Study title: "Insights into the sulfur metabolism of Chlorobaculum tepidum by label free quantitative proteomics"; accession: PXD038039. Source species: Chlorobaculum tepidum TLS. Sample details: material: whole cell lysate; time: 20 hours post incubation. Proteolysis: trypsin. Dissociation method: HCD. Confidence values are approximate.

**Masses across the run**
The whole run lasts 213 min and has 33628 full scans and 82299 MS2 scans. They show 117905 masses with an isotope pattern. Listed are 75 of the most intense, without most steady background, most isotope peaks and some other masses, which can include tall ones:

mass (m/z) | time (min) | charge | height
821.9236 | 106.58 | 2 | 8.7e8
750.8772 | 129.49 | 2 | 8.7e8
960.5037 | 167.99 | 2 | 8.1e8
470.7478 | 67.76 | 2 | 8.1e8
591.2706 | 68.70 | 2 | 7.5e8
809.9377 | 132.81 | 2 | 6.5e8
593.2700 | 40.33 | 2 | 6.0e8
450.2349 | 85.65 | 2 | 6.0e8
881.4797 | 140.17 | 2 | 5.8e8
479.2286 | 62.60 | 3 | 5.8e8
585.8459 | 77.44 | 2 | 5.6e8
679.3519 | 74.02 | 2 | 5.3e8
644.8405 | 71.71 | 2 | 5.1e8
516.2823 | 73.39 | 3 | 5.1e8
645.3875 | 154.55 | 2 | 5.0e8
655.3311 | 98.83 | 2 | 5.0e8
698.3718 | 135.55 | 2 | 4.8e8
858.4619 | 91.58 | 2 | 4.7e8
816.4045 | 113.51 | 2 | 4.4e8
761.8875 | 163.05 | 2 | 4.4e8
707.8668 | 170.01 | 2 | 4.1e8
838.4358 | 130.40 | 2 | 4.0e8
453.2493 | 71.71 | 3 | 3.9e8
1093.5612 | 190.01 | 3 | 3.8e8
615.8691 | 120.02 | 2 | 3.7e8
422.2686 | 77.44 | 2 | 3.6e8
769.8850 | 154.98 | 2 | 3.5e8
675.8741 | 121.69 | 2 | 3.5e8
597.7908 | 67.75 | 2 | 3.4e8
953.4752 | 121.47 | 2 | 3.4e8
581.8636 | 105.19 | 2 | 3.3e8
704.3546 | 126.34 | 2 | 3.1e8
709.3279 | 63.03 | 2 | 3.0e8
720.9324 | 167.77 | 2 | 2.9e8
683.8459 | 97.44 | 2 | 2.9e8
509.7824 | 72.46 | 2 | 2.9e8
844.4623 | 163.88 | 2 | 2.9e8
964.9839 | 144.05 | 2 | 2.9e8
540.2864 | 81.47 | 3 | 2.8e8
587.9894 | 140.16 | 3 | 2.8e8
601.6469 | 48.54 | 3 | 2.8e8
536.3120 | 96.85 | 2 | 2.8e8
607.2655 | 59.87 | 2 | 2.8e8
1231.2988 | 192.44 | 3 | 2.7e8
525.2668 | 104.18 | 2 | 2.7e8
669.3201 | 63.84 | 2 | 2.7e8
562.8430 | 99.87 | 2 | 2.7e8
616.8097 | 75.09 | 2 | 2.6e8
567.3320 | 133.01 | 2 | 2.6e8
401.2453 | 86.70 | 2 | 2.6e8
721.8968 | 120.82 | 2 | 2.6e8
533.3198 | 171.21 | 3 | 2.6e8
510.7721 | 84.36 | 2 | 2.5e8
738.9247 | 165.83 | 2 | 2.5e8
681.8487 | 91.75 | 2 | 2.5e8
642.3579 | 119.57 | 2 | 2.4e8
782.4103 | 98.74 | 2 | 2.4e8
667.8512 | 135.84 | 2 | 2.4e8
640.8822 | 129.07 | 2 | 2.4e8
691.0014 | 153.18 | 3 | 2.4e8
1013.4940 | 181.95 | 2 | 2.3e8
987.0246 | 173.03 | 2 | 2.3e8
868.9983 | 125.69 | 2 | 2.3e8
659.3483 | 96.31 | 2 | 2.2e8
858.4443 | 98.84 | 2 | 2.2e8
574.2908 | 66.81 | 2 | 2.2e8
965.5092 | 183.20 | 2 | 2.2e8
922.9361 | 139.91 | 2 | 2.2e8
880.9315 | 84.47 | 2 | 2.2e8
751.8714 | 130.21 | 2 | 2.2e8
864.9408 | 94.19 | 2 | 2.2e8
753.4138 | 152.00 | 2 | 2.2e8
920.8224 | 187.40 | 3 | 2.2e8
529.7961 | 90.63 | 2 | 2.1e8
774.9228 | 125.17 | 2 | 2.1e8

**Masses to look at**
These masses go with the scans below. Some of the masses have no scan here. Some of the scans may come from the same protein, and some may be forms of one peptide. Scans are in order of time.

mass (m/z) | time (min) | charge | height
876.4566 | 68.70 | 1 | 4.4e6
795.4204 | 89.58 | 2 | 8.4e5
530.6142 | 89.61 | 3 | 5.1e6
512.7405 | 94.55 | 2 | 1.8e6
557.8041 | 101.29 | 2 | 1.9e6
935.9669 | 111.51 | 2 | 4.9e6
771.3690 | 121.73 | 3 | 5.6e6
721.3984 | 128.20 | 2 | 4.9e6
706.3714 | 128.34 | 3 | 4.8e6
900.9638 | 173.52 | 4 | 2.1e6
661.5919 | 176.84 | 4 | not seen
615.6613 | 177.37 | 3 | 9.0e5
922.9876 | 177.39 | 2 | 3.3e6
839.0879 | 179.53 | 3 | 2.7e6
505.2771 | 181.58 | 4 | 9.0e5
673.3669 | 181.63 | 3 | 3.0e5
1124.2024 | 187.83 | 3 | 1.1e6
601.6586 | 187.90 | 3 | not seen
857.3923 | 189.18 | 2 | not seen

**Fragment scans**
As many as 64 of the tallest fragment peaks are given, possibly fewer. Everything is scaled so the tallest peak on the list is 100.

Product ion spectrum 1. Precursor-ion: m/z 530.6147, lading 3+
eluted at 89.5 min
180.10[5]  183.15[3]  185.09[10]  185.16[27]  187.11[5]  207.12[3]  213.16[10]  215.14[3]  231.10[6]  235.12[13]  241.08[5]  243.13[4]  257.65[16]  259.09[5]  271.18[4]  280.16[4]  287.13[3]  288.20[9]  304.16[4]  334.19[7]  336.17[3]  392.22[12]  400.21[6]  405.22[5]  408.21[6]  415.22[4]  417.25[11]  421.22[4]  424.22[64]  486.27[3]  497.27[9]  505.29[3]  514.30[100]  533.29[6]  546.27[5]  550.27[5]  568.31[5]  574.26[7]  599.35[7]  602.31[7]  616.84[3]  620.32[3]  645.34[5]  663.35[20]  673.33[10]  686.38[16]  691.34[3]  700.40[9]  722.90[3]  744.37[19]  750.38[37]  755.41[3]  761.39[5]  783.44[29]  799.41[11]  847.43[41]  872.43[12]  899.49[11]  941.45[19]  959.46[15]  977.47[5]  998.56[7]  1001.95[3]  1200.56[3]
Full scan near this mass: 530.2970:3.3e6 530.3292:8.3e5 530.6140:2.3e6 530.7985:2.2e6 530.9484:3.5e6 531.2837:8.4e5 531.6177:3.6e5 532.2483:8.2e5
Fragment ions:
* 514.30 = y4+
* 744.37 = b7-H2O+
* 257.65 = y4++
* 959.46 = b9-H2O+
* 872.43 = b8-H2O+
* 417.25 = y3+
* 899.49 = y8+
* 673.33 = b6-H2O+
* 700.40 = y6+
* 497.27 = y4-NH3+
* 574.26 = b5-H2O+
* 998.56 = y9+
* 334.19 = VPH internal
* 231.10 = a2+
* 533.29 = PHVAQ internal
* 568.31 = y10++
* 259.09 = b2+
* 977.47 = b9+
* 405.22 = PHVA internal
* 241.08 = b2-H2O+
* 304.16 = y2+
* 691.34 = b6+
* 616.84 = y11++
* 620.32 = PHVAQS internal
* 287.13 = y2-NH3+
Hits:
* EEVPHVAQSVPLER	secure
Looks chimeric with: IVPSLEM(ox)VR (2+), giving b2+ 213.16, y3+ 421.22, y4+ 550.27, y5+ 663.35, y6+ 750.38, y7+ 847.43

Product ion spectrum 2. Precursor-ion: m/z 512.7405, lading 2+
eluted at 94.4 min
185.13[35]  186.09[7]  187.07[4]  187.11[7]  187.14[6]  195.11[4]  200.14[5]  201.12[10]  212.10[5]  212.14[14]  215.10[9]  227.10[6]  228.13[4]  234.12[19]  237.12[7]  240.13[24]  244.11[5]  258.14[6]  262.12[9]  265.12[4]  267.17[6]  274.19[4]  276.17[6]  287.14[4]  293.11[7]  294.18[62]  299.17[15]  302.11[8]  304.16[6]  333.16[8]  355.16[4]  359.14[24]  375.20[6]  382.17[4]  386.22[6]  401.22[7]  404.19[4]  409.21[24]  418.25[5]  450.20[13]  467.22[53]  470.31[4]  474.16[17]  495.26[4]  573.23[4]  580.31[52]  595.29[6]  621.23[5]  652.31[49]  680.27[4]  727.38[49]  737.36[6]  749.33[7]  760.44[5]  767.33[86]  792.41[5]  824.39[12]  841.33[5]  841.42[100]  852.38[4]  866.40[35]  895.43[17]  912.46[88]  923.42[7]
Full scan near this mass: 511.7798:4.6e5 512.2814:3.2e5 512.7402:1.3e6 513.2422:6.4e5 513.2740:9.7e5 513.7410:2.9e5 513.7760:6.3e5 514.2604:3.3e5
Fragment ions:
* 767.33 = y6+
* 294.18 = y2+
* 652.31 = y5+
* 866.40 = y7+
* 240.13 = b3-H2O+
* 409.21 = y3+
* 359.14 = DGW internal
* 474.16 = DGWD internal
* 749.33 = y6-H2O+
* 595.29 = y4+
* 276.17 = y2-H2O+
* 258.14 = b3+
* 355.16 = b4-H2O+
Hits:
* GTVDGWDFK	secure
Looks chimeric with: IANFIYER (2+), giving b2+ 185.13, b3+ 299.17, y2+ 304.16, y3+ 467.22, y4+ 580.31, y5+ 727.38, y6+ 841.42, y7+ 912.46

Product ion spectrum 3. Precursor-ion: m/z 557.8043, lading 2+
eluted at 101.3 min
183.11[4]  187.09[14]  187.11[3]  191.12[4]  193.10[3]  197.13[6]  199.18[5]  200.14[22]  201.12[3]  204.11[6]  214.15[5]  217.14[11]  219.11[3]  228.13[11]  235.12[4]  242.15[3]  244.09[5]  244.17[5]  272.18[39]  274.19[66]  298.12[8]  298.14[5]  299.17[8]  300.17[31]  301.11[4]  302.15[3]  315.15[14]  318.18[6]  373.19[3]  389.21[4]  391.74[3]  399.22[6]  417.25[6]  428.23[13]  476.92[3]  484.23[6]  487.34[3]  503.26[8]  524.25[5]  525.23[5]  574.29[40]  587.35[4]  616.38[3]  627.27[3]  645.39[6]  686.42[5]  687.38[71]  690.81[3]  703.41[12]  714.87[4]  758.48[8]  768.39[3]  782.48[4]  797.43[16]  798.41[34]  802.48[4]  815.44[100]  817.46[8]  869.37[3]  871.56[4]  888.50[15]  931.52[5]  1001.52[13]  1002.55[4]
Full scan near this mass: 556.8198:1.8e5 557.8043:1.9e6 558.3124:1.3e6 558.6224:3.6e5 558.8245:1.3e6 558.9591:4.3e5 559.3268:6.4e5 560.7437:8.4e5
Fragment ions:
* 815.44 = y7+
* 687.38 = y6+
* 274.19 = y2+
* 574.29 = y5+
* 272.18 = a2+
* 798.41 = y7-NH3+
* 300.17 = b2+
* 797.43 = y7-H2O+
* 315.15 = WQ internal
* 428.23 = b3+
* 1001.52 = y8+
* 299.17 = IAN internal
* 503.26 = y4+
* 399.22 = y7-H2O++
* 214.15 = QI-CO internal
* 389.21 = y3+
* 301.11 = AND internal
* 242.15 = QI internal
Hits:
* IWQIANDVR	secure
Looks chimeric with: MLPAEEAEVSEALKR (3+), giving y4+ 487.34, y5+ 616.38, y6+ 703.41, y7+ 802.48, y8+ 931.52

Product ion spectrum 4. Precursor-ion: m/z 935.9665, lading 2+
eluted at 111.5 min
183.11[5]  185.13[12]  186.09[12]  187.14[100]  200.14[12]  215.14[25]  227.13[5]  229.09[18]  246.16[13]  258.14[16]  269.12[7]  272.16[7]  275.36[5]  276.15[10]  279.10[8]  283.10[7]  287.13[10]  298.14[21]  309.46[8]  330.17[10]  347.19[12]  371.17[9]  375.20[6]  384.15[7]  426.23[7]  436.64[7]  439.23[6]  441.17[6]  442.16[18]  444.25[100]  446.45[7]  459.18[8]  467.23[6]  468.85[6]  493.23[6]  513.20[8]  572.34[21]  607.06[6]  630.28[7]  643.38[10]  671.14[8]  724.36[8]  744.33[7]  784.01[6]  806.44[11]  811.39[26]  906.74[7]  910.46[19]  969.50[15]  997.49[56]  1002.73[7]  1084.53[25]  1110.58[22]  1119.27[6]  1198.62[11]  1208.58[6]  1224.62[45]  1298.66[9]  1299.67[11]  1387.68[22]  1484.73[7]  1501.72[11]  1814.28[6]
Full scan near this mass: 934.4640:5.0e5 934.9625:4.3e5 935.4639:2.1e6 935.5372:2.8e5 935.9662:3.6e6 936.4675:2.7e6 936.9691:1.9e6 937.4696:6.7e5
Fragment ions:
* 997.49 = y9+
* 1224.62 = y11+
* 811.39 = y7+
* 1110.58 = y10+
* 1387.68 = y12+
* 910.46 = y8+
* 246.16 = y2+
* 185.13 = b2+
* 1501.72 = y13+
* 371.17 = AANN internal
* 724.36 = y6+
* 630.28 = b6-NH3+
* 744.33 = b7-NH3+
* 467.23 = b5-NH3+
* 375.20 = y3+
Hits:
* IAANNYNLSVSSYVEAR	secure

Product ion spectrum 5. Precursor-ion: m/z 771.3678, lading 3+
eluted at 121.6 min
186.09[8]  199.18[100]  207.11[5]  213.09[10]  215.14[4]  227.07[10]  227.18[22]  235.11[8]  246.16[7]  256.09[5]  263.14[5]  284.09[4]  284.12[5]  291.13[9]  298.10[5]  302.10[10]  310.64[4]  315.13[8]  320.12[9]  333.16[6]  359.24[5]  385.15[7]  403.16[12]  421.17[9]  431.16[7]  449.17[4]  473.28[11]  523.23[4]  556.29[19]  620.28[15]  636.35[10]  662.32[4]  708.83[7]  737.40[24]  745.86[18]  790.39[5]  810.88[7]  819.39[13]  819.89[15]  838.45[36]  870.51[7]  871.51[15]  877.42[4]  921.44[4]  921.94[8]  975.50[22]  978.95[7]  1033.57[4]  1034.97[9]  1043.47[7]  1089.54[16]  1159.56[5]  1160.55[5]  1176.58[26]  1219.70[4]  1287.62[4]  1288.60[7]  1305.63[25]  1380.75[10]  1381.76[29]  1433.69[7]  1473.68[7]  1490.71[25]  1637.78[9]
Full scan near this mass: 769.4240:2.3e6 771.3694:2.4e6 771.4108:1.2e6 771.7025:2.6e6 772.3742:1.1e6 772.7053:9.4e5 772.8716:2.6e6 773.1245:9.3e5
Fragment ions:
* 199.18 = a2+
* 838.45 = y7+
* 1176.58 = y10+
* 1490.71 = y13+
* 1305.63 = y11+
* 737.40 = y6+
* 227.18 = b2+
* 975.50 = y8+
* 745.86 = y13++
* 1089.54 = y9+
* 819.89 = y14++ iso1
* 819.39 = y14++
* 473.28 = y4+
* 636.35 = y5+
* 302.10 = EDG internal
* 320.12 = DGF internal
* 1637.78 = y14+
* 921.94 = y16++ iso1
* 315.13 = GQE internal
* 186.09 = GQ internal
* 246.16 = y2+
* 978.95 = y17++
* 1288.60 = y11-NH3+
* 1043.47 = y18++
* 1433.69 = y12+
* 1473.68 = y13-NH3+
* 810.88 = y14-NH3++
* 708.83 = y12-NH3++
* 333.16 = FGQ internal
* 1159.56 = y10-NH3+
* 359.24 = y3+
* 449.17 = EDGF internal
* 284.09 = EDG-H2O internal
* 921.44 = y16++
* 1287.62 = y11-H2O+
Hits:
* LIEDGFFGQESNHTTYNLAR	secure

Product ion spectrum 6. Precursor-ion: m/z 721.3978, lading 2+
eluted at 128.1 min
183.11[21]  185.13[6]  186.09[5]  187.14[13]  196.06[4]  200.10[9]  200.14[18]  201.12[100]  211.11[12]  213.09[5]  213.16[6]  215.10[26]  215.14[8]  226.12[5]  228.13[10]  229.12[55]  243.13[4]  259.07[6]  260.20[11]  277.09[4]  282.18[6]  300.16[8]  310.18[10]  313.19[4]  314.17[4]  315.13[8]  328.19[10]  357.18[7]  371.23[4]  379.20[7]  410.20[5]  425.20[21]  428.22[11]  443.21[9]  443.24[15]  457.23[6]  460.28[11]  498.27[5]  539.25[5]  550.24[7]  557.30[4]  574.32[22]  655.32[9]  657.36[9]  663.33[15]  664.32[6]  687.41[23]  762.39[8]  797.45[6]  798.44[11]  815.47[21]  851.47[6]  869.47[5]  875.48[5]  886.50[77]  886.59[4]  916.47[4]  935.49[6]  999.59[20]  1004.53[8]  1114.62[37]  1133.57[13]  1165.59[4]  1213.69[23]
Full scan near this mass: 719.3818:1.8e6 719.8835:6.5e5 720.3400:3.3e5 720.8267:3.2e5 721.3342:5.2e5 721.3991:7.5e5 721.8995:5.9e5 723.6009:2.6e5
Fragment ions:
* 201.12 = a2+
* 886.50 = y8+
* 229.12 = b2+
* 1114.62 = y10+
* 215.10 = VD internal
* 1213.69 = y11+
* 687.41 = y6+
* 574.32 = y5+
* 425.20 = b4-H2O+
* 815.47 = y7+
* 999.59 = y9+
* 200.14 = LN-CO internal
* 211.11 = b2-H2O+
* 260.20 = y2+
* 428.22 = DIAQ internal
* 460.28 = y4+
* 798.44 = y7-NH3+
* 310.18 = b3-H2O+
* 328.19 = b3+
* 228.13 = LN internal
* 443.21 = b4+
* 200.10 = AQ internal
* 300.16 = DIA internal
* 215.14 = EL-CO internal
* 315.13 = NAE internal
* 185.13 = IA internal
* 797.45 = y7-H2O+
* 869.47 = y8-NH3+
* 186.09 = NA internal
* 314.17 = VVD internal
* 371.23 = y3-H2O+
* 557.30 = y5-NH3+
* 243.13 = EL internal
* 313.19 = IAQ internal
Hits:
* EVVDIAQLNAELK	secure

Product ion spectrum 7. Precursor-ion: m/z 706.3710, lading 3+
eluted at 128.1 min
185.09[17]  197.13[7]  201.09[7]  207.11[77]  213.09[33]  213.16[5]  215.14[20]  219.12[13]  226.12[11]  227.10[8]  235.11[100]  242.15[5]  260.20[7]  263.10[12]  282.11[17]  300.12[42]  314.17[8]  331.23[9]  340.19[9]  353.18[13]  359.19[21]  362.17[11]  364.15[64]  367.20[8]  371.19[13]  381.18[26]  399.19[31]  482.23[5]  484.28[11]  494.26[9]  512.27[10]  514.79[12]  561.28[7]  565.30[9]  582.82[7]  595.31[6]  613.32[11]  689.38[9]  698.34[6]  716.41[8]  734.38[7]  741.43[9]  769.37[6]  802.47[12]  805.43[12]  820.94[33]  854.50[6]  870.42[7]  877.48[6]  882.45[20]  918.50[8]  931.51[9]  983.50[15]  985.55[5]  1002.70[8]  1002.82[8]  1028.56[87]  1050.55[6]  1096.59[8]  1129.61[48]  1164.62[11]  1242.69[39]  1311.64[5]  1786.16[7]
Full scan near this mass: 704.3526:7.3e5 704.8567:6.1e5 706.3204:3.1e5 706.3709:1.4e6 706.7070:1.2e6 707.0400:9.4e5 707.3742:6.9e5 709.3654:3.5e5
Fragment ions:
* 235.11 = b2+
* 1028.56 = y9+
* 207.11 = a2+
* 364.15 = b3+
* 1129.61 = y10+
* 300.12 = PDS internal
* 1242.69 = y11+
* 820.94 = y15++
* 213.09 = PD internal
* 399.19 = PDSV internal
* 215.14 = IT internal
* 185.09 = PD-CO internal
* 282.11 = PDS-H2O internal
* 514.79 = y9++
* 802.47 = y7+
* 613.32 = PDSVIT internal
* 512.27 = PDSVI internal
* 331.23 = y3+
* 689.38 = y6+
* 931.51 = y8+
* 565.30 = y10++
* 340.19 = ELP internal
* 314.17 = AEL internal
* 227.10 = PE internal
* 197.13 = IT-H2O internal
* 561.28 = y5+
* 201.09 = AE internal
* 260.20 = y2+
* 877.48 = y16++
* 698.34 = PELKDD internal
* 213.16 = VI internal
Hits:
* YAELPDSVITPELKDDAIK	secure

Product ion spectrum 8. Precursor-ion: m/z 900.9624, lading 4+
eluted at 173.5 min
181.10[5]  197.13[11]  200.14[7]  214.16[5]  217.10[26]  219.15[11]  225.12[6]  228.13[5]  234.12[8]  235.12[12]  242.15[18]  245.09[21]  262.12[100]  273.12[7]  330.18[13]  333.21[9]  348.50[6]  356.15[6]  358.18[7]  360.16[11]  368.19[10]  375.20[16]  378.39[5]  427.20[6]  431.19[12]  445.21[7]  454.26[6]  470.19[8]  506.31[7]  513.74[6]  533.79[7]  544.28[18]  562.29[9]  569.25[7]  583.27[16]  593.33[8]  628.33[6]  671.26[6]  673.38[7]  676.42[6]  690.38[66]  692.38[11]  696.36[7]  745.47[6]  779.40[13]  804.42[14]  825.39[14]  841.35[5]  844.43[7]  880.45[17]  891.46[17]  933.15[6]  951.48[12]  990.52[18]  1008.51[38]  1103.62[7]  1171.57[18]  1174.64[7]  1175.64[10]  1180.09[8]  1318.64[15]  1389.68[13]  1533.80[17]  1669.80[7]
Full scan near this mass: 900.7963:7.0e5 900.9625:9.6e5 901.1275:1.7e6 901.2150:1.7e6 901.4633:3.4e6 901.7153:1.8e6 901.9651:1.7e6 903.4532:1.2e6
Fragment ions:
* 262.12 = b2+
* 690.38 = y6+
* 245.09 = b2-NH3+
* 990.52 = y9+
* 242.15 = IQ internal
* 544.28 = PFDAI internal
* 1533.80 = y14+
* 891.46 = y8+
* 375.20 = b3+
* 804.42 = y7+
* 235.12 = PH internal
* 431.19 = PFDA internal
* 360.16 = PFD internal
* 333.21 = y3+
* 234.12 = a2+
* 593.33 = y5+
* 273.12 = GNT internal
* 673.38 = b6+
* 445.21 = PPYS internal
* 200.14 = NI-CO internal
* 358.18 = b3-NH3+
* 1103.62 = y10+
* 1174.64 = y11+
* 933.15 = b25+++
* 214.16 = IQ-CO internal
* 228.13 = NI internal
Hits:
* FNIQLGNTLLEPHFADEKPFDAIVSNPPYSVK	probable

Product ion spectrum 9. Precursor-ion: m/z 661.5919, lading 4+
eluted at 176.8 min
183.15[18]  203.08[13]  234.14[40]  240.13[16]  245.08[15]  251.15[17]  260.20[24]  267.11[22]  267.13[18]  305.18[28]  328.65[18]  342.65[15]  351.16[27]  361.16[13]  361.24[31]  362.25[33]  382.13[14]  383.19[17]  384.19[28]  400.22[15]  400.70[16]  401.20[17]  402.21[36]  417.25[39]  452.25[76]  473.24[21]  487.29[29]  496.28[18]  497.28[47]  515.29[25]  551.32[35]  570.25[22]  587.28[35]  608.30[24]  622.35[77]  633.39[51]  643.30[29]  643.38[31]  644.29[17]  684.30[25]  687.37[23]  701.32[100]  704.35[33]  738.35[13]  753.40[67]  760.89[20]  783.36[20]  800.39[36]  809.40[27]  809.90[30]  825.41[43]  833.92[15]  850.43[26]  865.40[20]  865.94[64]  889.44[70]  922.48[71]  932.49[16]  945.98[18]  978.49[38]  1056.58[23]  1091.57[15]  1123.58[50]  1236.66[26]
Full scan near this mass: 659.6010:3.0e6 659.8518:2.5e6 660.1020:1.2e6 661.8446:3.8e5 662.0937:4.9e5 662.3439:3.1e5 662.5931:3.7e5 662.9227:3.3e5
Fragment ions:
* 701.32 = b6+
* 622.35 = y6+
* 452.25 = y4+
* 922.48 = y16++
* 889.44 = b15++
* 753.40 = y7+
* 865.94 = y15++
* 1123.58 = y10+
* 825.41 = b14++
* 234.14 = y2+
* 800.39 = b7+
* 551.32 = y5+
* 587.28 = b5+
* 704.35 = b12++
* 809.90 = y14++ iso1
* 305.18 = y3+
* 809.40 = y14++
* 351.16 = b6++
* 1236.66 = y11+
* 684.30 = b6-NH3+
* 687.37 = y12++
* 570.25 = b5-NH3+
* 267.11 = EH internal
* 473.24 = b4+
* 760.89 = b13++
* 783.36 = b7-NH3+
* 945.98 = b16++
* 251.15 = HI internal
* 401.20 = b7++ iso1
* 400.70 = b7++
* 240.13 = b2-H2O+
* 245.08 = DE internal
* 342.65 = b6-NH3++
* 382.13 = DEH internal
* 203.08 = MA internal
Hits:
* KETNNNVLLDEHIEQIMAVFASK	secure

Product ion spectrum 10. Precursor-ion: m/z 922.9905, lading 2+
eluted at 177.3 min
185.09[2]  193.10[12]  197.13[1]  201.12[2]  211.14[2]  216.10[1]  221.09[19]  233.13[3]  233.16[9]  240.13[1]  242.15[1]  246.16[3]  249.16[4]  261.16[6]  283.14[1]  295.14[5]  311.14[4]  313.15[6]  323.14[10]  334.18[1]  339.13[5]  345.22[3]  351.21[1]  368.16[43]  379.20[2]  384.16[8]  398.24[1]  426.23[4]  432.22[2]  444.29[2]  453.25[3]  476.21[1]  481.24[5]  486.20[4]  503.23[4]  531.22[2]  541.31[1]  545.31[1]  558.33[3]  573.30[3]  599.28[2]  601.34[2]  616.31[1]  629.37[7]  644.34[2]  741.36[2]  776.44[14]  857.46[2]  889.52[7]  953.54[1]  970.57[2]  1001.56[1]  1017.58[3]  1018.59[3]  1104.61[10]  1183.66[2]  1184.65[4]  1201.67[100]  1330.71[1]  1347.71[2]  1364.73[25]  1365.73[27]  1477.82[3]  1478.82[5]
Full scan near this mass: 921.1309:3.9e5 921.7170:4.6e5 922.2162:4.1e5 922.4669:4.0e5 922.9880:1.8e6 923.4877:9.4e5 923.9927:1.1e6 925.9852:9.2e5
Fragment ions:
* 1201.67 = y11+
* 368.16 = b3+
* 1365.73 = y12+ iso1
* 1364.73 = y12+
* 221.09 = b2+
* 776.44 = y7+
* 193.10 = a2+
* 1104.61 = y10+
* 233.16 = FI-CO internal
* 629.37 = y6+
* 889.52 = y8+
* 313.15 = PSQ internal
* 261.16 = FI internal
* 481.24 = b4+
* 295.14 = PSQ-H2O internal
* 311.14 = YF internal
* 426.23 = PSQL internal
* 1018.59 = y9+ iso1
* 558.33 = y5+
* 1017.58 = y9+
* 246.16 = y2+
* 345.22 = y3+
* 1477.82 = y13+
* 453.25 = a4+
* 573.30 = PSQLF internal
* 1183.66 = y11-H2O+
* 644.34 = PSQLFA internal
* 185.09 = PS internal
* 1347.71 = y12-NH3+
* 444.29 = y4+
* 601.34 = y11++
* 432.22 = FANV internal
* 741.36 = b6+
* 242.15 = QL internal
* 283.14 = YF-CO internal
* 541.31 = y5-NH3+
* 476.21 = YPSQ internal
* 216.10 = SQ internal
Hits:
* GYFIYPSQLFANVVAR	secure

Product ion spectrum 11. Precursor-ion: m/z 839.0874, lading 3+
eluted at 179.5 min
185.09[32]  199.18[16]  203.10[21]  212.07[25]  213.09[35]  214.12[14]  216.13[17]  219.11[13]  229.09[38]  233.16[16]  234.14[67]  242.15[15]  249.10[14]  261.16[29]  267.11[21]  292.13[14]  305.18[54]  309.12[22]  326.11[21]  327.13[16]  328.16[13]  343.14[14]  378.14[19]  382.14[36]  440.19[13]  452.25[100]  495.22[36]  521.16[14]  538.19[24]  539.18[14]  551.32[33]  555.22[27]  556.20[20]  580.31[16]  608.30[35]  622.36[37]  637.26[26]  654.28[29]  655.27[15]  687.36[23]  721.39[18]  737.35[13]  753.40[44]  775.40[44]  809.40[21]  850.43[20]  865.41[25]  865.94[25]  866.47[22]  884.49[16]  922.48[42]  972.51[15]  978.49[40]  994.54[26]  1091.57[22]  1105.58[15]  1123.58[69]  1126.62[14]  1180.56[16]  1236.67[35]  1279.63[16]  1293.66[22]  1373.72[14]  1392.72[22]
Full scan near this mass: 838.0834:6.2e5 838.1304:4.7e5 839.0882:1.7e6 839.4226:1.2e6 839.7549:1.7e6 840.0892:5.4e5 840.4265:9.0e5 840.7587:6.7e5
Against scan 9, this peptide measures about 128.10 Da lighter. The peaks in common include scan 9's y6+, y7+, y10+, y11+, y12++, y14++, y15++ and y16++.
Fragment ions:
* 452.25 = y4+
* 1123.58 = y10+
* 234.14 = y2+
* 305.18 = y3+
* 753.40 = y7+
* 922.48 = y16++
* 229.09 = NN internal
* 622.36 = y6+
* 382.14 = DEH internal
* 495.22 = LDEH internal
* 213.09 = b2-H2O+
* 1236.67 = y11+
* 551.32 = y5+
* 654.28 = b6-H2O+
* 555.22 = b5-H2O+
* 994.54 = y9+
* 865.94 = y15++
* 687.36 = y12++
* 267.11 = EH internal
* 809.40 = y14++
* 203.10 = a2+
* 556.20 = b5-NH3+
* 216.13 = y2-H2O+
* 327.13 = b3-H2O+
* 1105.58 = y10-H2O+
* 242.15 = QI internal
* 655.27 = b6-NH3+
* 1373.72 = y12+
* 249.10 = EH-H2O internal
* 214.12 = NV internal
* 343.14 = NNN internal
* 328.16 = NNV internal
* 219.11 = FA internal
Hits:
* ETNNNVLLDEHIEQIMAVFASK	secure

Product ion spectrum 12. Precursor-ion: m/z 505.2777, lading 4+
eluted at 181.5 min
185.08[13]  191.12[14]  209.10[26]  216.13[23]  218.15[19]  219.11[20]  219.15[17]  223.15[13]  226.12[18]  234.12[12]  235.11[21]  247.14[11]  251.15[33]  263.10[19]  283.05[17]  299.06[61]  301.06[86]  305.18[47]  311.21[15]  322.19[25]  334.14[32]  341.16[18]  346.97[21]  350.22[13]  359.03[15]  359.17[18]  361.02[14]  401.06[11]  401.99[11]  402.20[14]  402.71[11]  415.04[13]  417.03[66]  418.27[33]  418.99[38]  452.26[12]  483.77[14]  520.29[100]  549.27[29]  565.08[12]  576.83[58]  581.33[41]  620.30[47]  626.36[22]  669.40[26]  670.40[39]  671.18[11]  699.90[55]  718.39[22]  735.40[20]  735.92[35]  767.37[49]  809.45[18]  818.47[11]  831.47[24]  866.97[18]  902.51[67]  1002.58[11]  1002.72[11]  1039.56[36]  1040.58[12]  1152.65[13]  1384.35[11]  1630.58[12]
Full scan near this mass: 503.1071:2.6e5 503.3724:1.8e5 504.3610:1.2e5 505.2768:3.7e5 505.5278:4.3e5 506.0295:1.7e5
Fragment ions:
* 520.29 = y9++
* 902.51 = y8+
* 576.83 = y10++
* 699.90 = y12++
* 767.37 = b7+
* 620.30 = b6+
* 305.18 = y3+
* 581.33 = y5+
* 1039.56 = y9+
* 418.27 = y4+
* 251.15 = LH internal
* 334.14 = ADF internal
* 549.27 = b5+
* 209.10 = HA internal
* 322.19 = LHA internal
* 831.47 = y7+
* 216.13 = b2+
* 718.39 = y6+
* 626.36 = y11++
* 235.11 = DF-CO internal
* 219.11 = FA internal
* 263.10 = DF internal
* 218.15 = y2+
* 219.15 = FV-CO internal
* 402.20 = b4+
* 191.12 = FA-CO internal
* 1152.65 = y10+
* 350.22 = VLH internal
* 223.15 = LH-CO internal
* 247.14 = FV internal
Hits:
* SKADFAFVLHALHYLSAK	secure

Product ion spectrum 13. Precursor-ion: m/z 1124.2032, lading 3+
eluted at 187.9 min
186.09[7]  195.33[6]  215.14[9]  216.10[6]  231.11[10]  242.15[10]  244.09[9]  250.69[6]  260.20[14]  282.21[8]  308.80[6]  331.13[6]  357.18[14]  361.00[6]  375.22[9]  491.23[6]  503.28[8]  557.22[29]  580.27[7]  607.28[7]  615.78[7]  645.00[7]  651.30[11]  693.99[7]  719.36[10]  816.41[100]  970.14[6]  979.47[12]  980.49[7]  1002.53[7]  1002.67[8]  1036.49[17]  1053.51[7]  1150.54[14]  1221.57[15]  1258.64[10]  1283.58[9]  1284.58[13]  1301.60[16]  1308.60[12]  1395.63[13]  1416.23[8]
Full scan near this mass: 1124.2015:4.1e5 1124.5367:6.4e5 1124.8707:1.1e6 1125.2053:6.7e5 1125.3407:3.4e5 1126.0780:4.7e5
Fragment ions:
* 816.41 = y7+
* 557.22 = PSEQD internal
* 1036.49 = y9+
* 1301.60 = b13+
* 1221.57 = y11+
* 1150.54 = y10+
* 357.18 = QDI internal
* 260.20 = y2+
* 1284.58 = b13-NH3+
* 1395.63 = y13+
* 979.47 = y8+
* 1308.60 = y12+
* 719.36 = y6+
* 375.22 = y3+
* 1283.58 = b13-H2O+
* 244.09 = QD internal
* 503.28 = y4+
* 186.09 = b2+
* 331.13 = TND internal
* 216.10 = NT internal
Hits:
* ANTNDSLNTDLAAIFTAIESSANGYPSEQDIK	probable

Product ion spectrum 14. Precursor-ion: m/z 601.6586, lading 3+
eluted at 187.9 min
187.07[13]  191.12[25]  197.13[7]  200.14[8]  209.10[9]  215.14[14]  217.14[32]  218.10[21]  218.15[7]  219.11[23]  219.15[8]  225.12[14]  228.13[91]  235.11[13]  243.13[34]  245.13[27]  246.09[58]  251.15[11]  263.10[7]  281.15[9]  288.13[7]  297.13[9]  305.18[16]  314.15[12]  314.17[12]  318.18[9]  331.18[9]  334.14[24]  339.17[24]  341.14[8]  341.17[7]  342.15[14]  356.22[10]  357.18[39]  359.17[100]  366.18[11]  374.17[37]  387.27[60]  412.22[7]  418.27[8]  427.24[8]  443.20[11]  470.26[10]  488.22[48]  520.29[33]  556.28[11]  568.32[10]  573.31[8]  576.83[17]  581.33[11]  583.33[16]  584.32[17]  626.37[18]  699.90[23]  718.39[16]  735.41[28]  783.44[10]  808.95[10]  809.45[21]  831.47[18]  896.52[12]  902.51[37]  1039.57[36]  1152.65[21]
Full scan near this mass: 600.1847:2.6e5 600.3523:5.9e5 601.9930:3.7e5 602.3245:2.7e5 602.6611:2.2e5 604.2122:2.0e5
Against scan 12, this peptide measures about 215.13 Da lighter. The peaks in common include that scan's y7+, y8+, y9+, y9++, y10+, y10++, y11++ and y12++. Moved by the same mass: scan 12's b4+ to 187.07 (b2+ here), b5+ to 334.14 (b3+ here).
Fragment ions:
* 902.51 = y8+
* 1039.57 = y9+
* 520.29 = y9++
* 735.41 = y13++
* 334.14 = b3+
* 699.90 = y12++
* 1152.65 = y10+
* 626.37 = y11++
* 831.47 = y7+
* 576.83 = y10++
* 718.39 = y6+
* 305.18 = y3+
* 187.07 = b2+
* 366.18 = FAF internal
* 581.33 = y5+
* 808.95 = y14++
* 568.32 = y10-NH3++
* 318.18 = AFV internal
* 418.27 = y4+
* 200.14 = y2-H2O+
* 218.15 = y2+
Hits:
* ADFAFVLHALHYLSAK	secure

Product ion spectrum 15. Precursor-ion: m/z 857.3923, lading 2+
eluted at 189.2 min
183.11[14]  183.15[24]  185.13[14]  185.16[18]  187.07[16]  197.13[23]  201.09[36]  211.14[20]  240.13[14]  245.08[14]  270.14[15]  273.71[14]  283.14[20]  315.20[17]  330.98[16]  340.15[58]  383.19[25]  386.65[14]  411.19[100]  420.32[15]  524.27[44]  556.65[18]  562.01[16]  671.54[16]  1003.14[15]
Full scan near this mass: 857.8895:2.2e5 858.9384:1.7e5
Fragment ions:
* 411.19 = b4+
* 340.15 = b3+
* 524.27 = b5+
* 201.09 = y2-H2O+
* 383.19 = a4+
* 197.13 = a2+
* 187.07 = DA internal
* 245.08 = ED internal
* 185.13 = AI internal
Hits:
* (pyro)-QIDAIVAEIEGEEDEA	uncertain

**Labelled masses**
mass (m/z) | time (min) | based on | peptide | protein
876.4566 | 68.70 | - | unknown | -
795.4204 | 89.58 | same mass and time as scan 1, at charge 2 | EEVPHVAQSVPLER | hsdM-2
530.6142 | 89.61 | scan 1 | EEVPHVAQSVPLER | hsdM-2
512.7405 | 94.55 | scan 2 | GTVDGWDFK | hsdM-2
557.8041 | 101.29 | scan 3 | IWQIANDVR | hsdM-2
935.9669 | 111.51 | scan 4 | IAANNYNLSVSSYVEAR | hsdM-2
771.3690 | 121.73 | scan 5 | LIEDGFFGQESNHTTYNLAR | hsdM-2
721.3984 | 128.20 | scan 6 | EVVDIAQLNAELK | hsdM-2
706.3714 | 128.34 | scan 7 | YAELPDSVITPELKDDAIK | hsdM-2
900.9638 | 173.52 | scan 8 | FNIQLGNTLLEPHFADEKPFDAIVSNPPYSVK | hsdM-2
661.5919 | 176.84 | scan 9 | KETNNNVLLDEHIEQIMAVFASK | hsdM-2
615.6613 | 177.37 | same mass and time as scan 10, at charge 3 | GYFIYPSQLFANVVAR | hsdM-2
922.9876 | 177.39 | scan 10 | GYFIYPSQLFANVVAR | hsdM-2
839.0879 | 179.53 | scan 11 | ETNNNVLLDEHIEQIMAVFASK | hsdM-2
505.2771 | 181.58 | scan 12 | SKADFAFVLHALHYLSAK | hsdM-2
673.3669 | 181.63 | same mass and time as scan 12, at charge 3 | SKADFAFVLHALHYLSAK | hsdM-2
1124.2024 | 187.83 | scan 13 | ANTNDSLNTDLAAIFTAIESSANGYPSEQDIK | hsdM-2
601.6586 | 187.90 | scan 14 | ADFAFVLHALHYLSAK | hsdM-2
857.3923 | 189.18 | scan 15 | (pyro)-QIDAIVAEIEGEEDEA (uncertain) | hsdM-2, if the peptide is right

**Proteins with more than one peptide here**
- Scans 1, 2, 3, 4, 5, 6, 7, 8, 9, 10, 11, 12, 13 and 14: 14 peptides of site-specific DNA-methyltransferase (adenine-specific) (hsdM-2, Q8KBA8). These scans cover residues 14-31, 60-78, 81-128, 243-262, 275-306, 331-348, 422-475 and 479-491 of its 518 residues. Scan 15 may belong here too.